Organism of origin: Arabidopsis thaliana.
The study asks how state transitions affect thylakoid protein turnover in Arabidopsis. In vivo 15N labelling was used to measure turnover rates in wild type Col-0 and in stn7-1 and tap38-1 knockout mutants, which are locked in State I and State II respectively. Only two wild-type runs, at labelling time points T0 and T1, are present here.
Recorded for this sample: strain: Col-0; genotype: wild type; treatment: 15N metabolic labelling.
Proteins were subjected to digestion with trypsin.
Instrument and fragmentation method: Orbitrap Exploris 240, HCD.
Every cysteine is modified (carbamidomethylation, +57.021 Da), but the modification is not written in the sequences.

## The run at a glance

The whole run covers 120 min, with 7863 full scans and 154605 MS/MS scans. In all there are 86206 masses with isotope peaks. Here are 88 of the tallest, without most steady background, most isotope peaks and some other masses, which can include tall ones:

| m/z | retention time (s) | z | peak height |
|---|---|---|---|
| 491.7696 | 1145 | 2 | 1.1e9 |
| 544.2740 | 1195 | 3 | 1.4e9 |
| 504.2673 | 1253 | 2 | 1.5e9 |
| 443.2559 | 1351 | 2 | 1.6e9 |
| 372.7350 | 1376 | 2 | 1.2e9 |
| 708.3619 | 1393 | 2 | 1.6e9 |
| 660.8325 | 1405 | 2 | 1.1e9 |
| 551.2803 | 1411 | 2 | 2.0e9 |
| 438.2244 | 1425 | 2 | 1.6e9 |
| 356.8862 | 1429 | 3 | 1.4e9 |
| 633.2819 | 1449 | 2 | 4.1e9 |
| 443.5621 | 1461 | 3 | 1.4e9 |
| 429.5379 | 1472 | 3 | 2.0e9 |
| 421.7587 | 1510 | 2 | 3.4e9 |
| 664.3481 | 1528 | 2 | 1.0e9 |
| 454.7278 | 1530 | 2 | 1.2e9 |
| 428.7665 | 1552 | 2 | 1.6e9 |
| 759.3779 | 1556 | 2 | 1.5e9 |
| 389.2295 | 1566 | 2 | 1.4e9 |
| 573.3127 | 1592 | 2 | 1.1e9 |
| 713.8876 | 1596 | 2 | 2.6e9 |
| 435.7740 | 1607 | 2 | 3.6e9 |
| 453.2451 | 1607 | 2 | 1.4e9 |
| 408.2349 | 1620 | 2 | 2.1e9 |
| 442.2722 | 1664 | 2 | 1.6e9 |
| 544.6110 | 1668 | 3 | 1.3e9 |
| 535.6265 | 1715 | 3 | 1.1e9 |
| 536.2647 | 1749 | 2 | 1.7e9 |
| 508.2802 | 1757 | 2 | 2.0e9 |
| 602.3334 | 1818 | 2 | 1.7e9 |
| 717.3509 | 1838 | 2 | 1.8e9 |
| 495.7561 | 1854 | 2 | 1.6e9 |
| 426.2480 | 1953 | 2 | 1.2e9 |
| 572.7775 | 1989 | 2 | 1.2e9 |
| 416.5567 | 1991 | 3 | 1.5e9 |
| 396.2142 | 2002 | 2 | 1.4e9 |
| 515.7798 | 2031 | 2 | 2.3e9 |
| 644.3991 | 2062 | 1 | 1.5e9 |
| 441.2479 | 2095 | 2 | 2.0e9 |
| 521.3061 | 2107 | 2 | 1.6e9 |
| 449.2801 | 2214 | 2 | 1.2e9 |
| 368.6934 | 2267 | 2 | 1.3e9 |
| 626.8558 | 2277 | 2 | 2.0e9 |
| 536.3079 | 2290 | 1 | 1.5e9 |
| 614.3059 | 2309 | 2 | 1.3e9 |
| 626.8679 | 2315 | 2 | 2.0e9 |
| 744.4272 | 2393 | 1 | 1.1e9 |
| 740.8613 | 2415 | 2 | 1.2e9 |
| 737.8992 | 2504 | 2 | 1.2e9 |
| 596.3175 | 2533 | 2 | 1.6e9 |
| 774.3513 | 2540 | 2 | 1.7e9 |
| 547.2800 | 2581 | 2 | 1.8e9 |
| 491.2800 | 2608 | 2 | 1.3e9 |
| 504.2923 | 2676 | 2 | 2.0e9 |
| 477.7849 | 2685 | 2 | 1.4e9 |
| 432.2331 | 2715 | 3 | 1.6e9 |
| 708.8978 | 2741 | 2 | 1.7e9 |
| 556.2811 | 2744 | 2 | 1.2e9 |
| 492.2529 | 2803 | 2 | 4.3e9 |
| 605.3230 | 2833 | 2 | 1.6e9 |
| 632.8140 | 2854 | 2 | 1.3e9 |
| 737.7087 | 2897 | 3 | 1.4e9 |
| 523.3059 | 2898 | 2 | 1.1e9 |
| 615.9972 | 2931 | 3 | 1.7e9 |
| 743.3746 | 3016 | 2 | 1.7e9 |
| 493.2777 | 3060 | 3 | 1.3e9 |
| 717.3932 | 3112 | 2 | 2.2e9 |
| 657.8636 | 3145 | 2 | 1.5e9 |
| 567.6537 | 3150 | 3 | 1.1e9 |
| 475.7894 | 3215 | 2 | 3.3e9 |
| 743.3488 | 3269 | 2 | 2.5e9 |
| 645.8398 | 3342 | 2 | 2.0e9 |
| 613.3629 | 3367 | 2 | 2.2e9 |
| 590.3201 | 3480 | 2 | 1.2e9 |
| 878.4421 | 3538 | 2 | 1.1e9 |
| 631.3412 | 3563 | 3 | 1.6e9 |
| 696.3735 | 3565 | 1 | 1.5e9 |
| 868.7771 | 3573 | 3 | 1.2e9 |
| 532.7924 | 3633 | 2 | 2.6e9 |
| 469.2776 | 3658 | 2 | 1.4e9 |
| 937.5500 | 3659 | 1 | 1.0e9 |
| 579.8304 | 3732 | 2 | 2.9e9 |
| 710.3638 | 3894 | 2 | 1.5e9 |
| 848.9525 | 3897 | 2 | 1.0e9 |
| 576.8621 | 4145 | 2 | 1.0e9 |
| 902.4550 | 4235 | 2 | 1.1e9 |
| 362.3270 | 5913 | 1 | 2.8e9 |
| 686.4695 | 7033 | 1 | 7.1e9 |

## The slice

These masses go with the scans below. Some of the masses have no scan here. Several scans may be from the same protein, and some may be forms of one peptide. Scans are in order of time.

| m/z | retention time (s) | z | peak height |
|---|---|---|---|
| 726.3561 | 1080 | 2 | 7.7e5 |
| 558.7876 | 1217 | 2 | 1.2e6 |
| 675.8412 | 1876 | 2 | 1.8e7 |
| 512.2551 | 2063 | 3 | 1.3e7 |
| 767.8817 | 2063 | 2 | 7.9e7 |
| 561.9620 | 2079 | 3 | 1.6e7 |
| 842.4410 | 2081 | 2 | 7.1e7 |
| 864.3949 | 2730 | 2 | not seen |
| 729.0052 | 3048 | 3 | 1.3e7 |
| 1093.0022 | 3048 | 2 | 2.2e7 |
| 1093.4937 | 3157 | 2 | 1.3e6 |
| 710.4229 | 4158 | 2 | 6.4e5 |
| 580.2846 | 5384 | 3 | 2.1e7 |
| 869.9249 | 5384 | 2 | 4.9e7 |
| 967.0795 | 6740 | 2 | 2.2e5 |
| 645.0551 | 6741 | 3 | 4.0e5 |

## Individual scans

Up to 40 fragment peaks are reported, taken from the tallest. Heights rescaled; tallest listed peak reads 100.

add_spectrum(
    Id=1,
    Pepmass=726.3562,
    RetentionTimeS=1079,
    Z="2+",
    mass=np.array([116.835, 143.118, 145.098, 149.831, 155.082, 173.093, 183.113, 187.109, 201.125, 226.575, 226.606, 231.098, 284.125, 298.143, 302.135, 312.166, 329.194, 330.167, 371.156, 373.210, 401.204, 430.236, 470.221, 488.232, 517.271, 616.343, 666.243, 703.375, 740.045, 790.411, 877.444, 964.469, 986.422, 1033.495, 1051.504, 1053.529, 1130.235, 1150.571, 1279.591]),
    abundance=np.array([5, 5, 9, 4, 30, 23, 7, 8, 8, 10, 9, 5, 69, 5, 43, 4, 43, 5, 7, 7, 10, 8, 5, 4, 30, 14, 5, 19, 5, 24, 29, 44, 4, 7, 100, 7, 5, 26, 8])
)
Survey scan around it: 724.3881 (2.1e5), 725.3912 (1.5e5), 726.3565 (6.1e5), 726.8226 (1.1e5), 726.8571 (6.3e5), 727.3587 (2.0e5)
Peak annotations:
329.194  y3
430.236  y4
517.271  y5
616.343  y6
703.375  y7
790.411  y8
877.444  y9
964.469  y10
1051.504  y11
1150.571  y12
173.093  b2
302.135  b3
401.204  b4
488.232  b5
312.166  y3-NH3
1033.495  y11-H2O
155.082  b2-H2O
284.125  b3-H2O
470.221  b5-H2O
145.098  a2
373.210  a4
187.109  int(VS)
231.098  int(TE)
330.167  int(TEV)
ID: ATEVSSSSSVSTPGR, confident, 99%
Source protein: hypothetical protein (AN1_LOCUS6189, A0A654EN28)

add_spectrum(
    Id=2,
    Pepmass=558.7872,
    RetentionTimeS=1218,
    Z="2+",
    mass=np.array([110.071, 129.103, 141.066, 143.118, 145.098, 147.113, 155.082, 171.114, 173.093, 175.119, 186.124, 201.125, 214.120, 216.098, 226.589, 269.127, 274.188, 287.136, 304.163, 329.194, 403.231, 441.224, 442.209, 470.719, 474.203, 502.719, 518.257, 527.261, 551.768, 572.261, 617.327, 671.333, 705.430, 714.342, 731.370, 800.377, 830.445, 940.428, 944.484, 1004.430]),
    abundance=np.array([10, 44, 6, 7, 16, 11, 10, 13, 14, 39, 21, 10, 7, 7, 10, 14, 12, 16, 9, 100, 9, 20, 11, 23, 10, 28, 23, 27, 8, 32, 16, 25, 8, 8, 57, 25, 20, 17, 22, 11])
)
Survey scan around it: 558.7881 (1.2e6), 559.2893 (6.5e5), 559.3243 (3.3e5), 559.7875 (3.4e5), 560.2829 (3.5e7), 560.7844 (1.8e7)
Peak annotations:
175.119  y1
274.188  y2
403.231  y3
518.257  y4
617.327  y5
731.370  y6
830.445  y7
944.484  y8
173.093  b2
287.136  b3
714.342  b7
155.082  b2-H2O
269.127  b3-H2O
145.098  a2
ID: ATNVNVDEVR, confident, 99%
Source protein: hypothetical protein (AN1_LOCUS6189, A0A654EN28)

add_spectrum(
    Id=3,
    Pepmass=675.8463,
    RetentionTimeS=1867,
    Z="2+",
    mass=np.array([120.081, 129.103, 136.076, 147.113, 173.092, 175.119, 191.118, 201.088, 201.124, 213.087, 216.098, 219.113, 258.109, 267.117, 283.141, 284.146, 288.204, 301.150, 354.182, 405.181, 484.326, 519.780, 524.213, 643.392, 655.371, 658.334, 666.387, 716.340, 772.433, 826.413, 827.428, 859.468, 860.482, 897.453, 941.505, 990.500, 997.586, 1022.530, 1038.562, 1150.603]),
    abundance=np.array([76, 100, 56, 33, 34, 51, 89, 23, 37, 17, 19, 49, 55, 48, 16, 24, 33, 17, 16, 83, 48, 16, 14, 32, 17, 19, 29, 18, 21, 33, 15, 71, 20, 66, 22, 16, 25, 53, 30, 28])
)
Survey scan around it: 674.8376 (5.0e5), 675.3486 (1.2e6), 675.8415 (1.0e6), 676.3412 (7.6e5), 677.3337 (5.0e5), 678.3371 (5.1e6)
Peak annotations:
175.119  y1
643.392  y6
772.433  y7
859.468  y8
1022.530  y9
201.088  b2
258.109  b3
173.092  a2
136.076  imm(Y)
ID: AEGAYSEGLLNAR, fairly confident, 90%
Source protein: hypothetical protein (AN1_LOCUS6189, A0A654EN28)

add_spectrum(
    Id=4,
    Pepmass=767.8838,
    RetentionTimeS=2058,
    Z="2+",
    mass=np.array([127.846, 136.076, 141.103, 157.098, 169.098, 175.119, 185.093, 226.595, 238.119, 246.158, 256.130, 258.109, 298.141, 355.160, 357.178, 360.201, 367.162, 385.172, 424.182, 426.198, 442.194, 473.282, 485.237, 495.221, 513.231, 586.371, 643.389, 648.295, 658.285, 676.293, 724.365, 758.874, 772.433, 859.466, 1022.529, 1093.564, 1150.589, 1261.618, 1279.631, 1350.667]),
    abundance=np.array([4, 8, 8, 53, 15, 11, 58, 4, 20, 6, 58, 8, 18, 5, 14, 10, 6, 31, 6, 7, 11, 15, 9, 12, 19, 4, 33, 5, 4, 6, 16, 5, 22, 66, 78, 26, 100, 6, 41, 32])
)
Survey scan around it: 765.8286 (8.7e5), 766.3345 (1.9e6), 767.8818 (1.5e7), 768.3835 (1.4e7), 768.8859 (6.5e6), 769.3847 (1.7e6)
Against scan 3, this peptide measures about 184.07 Da heavier. The peaks in common include that scan's y1, y6, y7, y8 and y9. Moved by the same mass: that scan's b2 to 385.172 (b4 here), b3 to 442.194 (b5 here).
Peak annotations:
175.119  y1
246.158  y2
360.201  y3
473.282  y4
586.371  y5
643.389  y6
772.433  y7
859.466  y8
1022.529  y9
1093.564  y10
1150.589  y11
1279.631  y12
1350.667  y13
724.365  y14(2+)
185.093  b2
256.130  b3
385.172  b4
442.194  b5
513.231  b6
676.293  b7
1261.618  y12-H2O
238.119  b3-H2O
367.162  b4-H2O
424.182  b5-H2O
495.221  b6-H2O
658.285  b7-H2O
157.098  a2
357.178  a4
485.237  a6
648.295  a7
758.874  p-H2O(2+)
141.103  int(PA-CO)
169.098  int(PA)
258.109  int(AEG)
298.141  int(PAE)
355.160  int(PAEG)
426.198  int(PAEGA)
136.076  imm(Y)
ID: SPAEGAYSEGLLNAR, confident, 99%
Source protein: hypothetical protein (AN1_LOCUS6189, A0A654EN28)

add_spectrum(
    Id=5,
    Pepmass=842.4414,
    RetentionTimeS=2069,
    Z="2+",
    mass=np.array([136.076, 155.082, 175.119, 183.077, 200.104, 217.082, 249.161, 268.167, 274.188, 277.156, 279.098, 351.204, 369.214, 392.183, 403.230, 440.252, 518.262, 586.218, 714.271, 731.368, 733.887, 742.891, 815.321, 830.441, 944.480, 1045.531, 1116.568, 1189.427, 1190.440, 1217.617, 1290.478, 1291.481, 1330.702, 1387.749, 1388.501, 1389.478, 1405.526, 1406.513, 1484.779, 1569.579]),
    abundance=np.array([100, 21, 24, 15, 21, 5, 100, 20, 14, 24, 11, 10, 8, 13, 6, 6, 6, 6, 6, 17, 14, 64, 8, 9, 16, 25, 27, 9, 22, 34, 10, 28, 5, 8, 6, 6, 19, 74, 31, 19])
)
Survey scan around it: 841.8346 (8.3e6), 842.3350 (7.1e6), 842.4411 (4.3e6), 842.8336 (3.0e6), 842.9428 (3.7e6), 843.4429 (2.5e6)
Compared with scan 2, the neutral mass is about 567.31 Da heavier. Recurring here: scan 2's y1, y2, y3, y4, y6, y7 and y8.
Peak annotations:
175.119  y1
274.188  y2
403.230  y3
518.262  y4
731.368  y6
830.441  y7
944.480  y8
1045.531  y9
1116.568  y10
1217.617  y11
1330.702  y12
1484.779  y14
742.891  y14(2+)
200.104  b2
733.887  y14-H2O(2+)
183.077  b2-NH3
268.167  int(PGL)
369.214  int(PGLT)
440.252  int(PGLTA)
ID: AQPGLTATNVNVDEVR, confident, 99%
Source protein: hypothetical protein (AN1_LOCUS6189, A0A654EN28)

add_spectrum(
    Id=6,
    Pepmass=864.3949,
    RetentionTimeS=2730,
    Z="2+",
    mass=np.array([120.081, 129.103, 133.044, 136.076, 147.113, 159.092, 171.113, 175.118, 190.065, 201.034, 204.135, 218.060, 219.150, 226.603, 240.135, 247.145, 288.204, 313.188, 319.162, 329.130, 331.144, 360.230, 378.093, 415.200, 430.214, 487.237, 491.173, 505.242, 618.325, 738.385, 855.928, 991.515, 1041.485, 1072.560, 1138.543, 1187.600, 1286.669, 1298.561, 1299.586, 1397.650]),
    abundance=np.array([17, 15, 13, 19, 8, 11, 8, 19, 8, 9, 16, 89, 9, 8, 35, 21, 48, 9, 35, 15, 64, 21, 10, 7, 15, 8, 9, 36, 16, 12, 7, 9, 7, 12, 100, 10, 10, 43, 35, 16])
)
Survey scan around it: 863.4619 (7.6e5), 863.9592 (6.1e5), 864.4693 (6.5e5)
Peak annotations:
175.118  y1
288.204  y2
738.385  y6
1041.485  y9
1138.543  y10
1298.561  y11
1397.650  y12
218.060  b2
331.144  b3
430.214  b4
190.065  a2
120.081  imm(F)
133.044  imm(C(cam))
ID: GCIVCPSTDSTFDLR, confident, 99%
Source protein: hypothetical protein (AN1_LOCUS6189, A0A654EN28)

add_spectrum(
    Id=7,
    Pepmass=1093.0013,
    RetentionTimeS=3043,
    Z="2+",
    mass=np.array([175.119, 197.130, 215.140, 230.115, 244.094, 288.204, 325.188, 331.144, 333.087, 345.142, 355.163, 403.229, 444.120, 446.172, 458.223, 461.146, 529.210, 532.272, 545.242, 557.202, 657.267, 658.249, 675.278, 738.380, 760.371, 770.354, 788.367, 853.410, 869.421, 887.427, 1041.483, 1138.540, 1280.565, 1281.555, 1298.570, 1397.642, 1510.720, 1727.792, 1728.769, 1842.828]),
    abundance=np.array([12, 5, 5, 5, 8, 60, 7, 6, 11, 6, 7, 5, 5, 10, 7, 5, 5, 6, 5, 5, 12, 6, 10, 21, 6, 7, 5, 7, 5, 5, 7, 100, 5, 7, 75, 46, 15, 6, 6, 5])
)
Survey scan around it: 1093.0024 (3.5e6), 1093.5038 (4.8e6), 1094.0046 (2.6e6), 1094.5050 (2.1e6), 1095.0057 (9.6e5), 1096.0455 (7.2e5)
Against scan 6, the neutral mass is about 457.21 Da heavier. The peaks in common include that scan's y1, y2, y6, y9, y10, y11 and y12. Moved by the same mass: that scan's b2 to 675.278 (b6 here), b3 to 788.367 (b7 here), b4 to 887.427 (b8 here).
Peak annotations:
175.119  y1
288.204  y2
403.229  y3
738.380  y6
853.410  y7
1041.483  y9
1138.540  y10
1298.570  y11
1397.642  y12
1510.720  y13
1727.792  y15
1842.828  y16
215.140  b2
458.223  b4
675.278  b6
788.367  b7
887.427  b8
1280.565  y11-H2O
1281.555  y11-NH3
197.130  b2-H2O
325.188  b3-H2O
657.267  b6-H2O
658.249  b6-NH3
770.354  b7-H2O
869.421  b8-H2O
760.371  a7
230.115  int(TQ)
244.094  int(QD)
331.144  int(GCI)
333.087  int(DGC)
345.142  int(TQD)
446.172  int(DGCI)
461.146  int(QDGC)
ID: LTQDGCIVCPSTDSTFDLR, confident, 99%
Source protein: hypothetical protein (AN1_LOCUS6189, A0A654EN28)

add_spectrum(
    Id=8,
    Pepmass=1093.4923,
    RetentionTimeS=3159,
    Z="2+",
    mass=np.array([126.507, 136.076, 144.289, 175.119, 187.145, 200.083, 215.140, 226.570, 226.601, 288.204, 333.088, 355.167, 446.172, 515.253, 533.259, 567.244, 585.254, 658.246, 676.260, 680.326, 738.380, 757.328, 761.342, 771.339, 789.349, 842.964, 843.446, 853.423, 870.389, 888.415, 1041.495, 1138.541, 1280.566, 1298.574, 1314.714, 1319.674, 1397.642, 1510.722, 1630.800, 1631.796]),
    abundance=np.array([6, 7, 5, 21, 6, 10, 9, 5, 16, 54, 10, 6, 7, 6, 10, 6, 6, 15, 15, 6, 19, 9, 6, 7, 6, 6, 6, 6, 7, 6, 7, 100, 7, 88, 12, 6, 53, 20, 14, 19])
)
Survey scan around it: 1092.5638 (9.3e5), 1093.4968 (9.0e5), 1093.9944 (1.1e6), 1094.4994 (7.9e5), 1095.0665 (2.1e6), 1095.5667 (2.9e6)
Relative to scan 7, the neutral mass is about 0.98 Da heavier. The peaks in common include scan 7's y1, y2, y6, y9, y10, y11, y12 and y13. Moved by the same mass: that scan's b6 to 676.260, b7 to 789.349, b8 to 888.415.
Peak annotations:
175.119  y1
288.204  y2
738.380  y6
1041.495  y9
1138.541  y10
1298.574  y11
1397.642  y12
1510.722  y13
215.140  b2
676.260  b6
789.349  b7
888.415  b8
1280.566  y11-H2O
658.246  b6-H2O
771.339  b7-H2O
187.145  a2
333.088  int(DGC)
446.172  int(DGCI)
ID: LTQ(+0.98)DGCIVCPSTDSTFDLR, fairly confident, 95%
Source protein: hypothetical protein (AN1_LOCUS6189, A0A654EN28)

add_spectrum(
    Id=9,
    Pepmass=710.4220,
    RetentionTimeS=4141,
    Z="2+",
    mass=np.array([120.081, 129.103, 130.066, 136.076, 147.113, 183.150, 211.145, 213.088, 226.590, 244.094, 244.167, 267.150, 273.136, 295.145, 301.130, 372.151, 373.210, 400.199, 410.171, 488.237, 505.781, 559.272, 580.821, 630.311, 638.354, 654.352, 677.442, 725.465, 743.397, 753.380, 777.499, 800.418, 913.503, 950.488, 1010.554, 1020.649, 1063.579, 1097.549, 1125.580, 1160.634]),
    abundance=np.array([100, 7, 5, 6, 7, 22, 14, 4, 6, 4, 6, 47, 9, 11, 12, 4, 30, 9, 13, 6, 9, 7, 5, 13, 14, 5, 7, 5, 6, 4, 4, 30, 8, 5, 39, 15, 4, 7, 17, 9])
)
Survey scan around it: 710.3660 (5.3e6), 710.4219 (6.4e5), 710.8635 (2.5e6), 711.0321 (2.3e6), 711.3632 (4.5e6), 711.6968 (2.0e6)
Peak annotations:
147.113  y1
244.167  y2
725.465  y7
1020.649  y10
301.130  b2
400.199  b3
129.103  y1-H2O
273.136  a2
ID: NWVPVVPLSALPK, fairly confident, 90%
Source protein: hypothetical protein (AN1_LOCUS6189, A0A654EN28)
Probably co-isolated: FFDPLGLAADPEK (2+), giving b2 295.145, y3 373.210, b3 410.171, y4 488.237, y5 559.272, y6 630.311, y7 743.397, y8 800.418, y9 913.503, y10 1010.554, y11 1125.580

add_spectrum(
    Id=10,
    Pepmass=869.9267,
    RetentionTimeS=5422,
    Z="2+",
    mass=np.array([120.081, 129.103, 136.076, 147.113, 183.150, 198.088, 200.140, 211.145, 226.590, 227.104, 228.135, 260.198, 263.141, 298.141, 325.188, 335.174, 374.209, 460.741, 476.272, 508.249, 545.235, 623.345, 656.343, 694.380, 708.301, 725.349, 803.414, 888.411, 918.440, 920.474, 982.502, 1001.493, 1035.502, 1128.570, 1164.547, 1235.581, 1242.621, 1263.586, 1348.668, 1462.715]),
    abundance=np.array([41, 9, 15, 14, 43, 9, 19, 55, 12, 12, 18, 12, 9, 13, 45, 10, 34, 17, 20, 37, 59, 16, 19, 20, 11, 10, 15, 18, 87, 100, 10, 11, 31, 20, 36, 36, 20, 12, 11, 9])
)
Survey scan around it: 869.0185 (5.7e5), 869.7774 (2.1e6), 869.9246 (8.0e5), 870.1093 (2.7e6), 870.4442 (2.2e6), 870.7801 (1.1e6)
Peak annotations:
147.113  y1
725.349  y7
888.411  y8
1001.493  y9
1263.586  y11
129.103  y1-H2O
198.088  b3-H2O
120.081  imm(F)
136.076  imm(Y)
ID: GTGFLDFLYSASDAFK, fairly confident, 90%
Source protein: hypothetical protein (AN1_LOCUS6189, A0A654EN28)

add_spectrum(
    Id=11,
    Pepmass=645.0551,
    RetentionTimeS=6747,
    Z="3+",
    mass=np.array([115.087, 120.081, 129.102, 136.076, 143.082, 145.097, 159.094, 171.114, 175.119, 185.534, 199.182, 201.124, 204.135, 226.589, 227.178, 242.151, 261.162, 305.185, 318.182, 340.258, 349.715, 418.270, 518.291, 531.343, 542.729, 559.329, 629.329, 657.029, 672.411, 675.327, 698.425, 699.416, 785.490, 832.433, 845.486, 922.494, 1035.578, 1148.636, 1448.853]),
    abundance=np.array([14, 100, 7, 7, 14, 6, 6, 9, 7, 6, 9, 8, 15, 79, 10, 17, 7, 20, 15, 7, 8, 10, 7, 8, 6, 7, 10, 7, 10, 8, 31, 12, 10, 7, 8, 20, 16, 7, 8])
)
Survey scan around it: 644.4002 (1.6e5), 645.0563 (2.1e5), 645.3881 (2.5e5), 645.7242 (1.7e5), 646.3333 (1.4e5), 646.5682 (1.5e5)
Peak annotations:
204.135  y2
305.185  y3
418.270  y4
922.494  y8
1035.578  y9
518.291  y9(2+)
143.082  b2
242.151  b3
559.329  b6
672.411  b7
785.490  b8
129.102  y1-H2O
201.124  y4-NH3(2+)
115.087  a2
171.114  int(AV)
199.182  int(LL-CO)
227.178  int(LL)
261.162  int(FL)
318.182  int(IGF)
340.258  int(LLL)
120.081  imm(F)
ID: AAVIGFLLLLDFELLTGK, confident, 99%
Source protein: hypothetical protein (AN1_LOCUS6189, A0A654EN28)

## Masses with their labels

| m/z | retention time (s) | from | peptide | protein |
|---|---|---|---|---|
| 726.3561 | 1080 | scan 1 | ATEVSSSSSVSTPGR | hypothetical protein (A0A654EN28) |
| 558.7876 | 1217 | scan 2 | ATNVNVDEVR | hypothetical protein (A0A654EN28) |
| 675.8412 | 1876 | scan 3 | AEGAYSEGLLNAR | hypothetical protein (A0A654EN28) |
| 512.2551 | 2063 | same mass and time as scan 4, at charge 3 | SPAEGAYSEGLLNAR | hypothetical protein (A0A654EN28) |
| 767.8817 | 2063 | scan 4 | SPAEGAYSEGLLNAR | hypothetical protein (A0A654EN28) |
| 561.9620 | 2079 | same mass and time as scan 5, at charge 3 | AQPGLTATNVNVDEVR | hypothetical protein (A0A654EN28) |
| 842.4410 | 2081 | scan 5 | AQPGLTATNVNVDEVR | hypothetical protein (A0A654EN28) |
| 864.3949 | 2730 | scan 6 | GCIVCPSTDSTFDLR | hypothetical protein (A0A654EN28) |
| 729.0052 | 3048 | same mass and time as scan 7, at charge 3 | LTQDGCIVCPSTDSTFDLR | hypothetical protein (A0A654EN28) |
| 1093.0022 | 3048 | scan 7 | LTQDGCIVCPSTDSTFDLR | hypothetical protein (A0A654EN28) |
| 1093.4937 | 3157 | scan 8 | LTQ(+0.98)DGCIVCPSTDSTFDLR | hypothetical protein (A0A654EN28) |
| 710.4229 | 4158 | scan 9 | NWVPVVPLSALPK | hypothetical protein (A0A654EN28) |
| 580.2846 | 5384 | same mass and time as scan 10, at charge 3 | GTGFLDFLYSASDAFK | hypothetical protein (A0A654EN28) |
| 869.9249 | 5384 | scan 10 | GTGFLDFLYSASDAFK | hypothetical protein (A0A654EN28) |
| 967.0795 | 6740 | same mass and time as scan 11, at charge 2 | AAVIGFLLLLDFELLTGK | hypothetical protein (A0A654EN28) |
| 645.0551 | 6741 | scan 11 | AAVIGFLLLLDFELLTGK | hypothetical protein (A0A654EN28) |

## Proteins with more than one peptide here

- Scans 1, 2, 3, 4, 5, 6, 7, 8, 9, 10 and 11: 10 peptides of hypothetical protein (AN1_LOCUS6189, A0A654EN28). These scans cover residues 65-92, 121-154, 212-227, 250-267 and 272-287 of its 287 residues.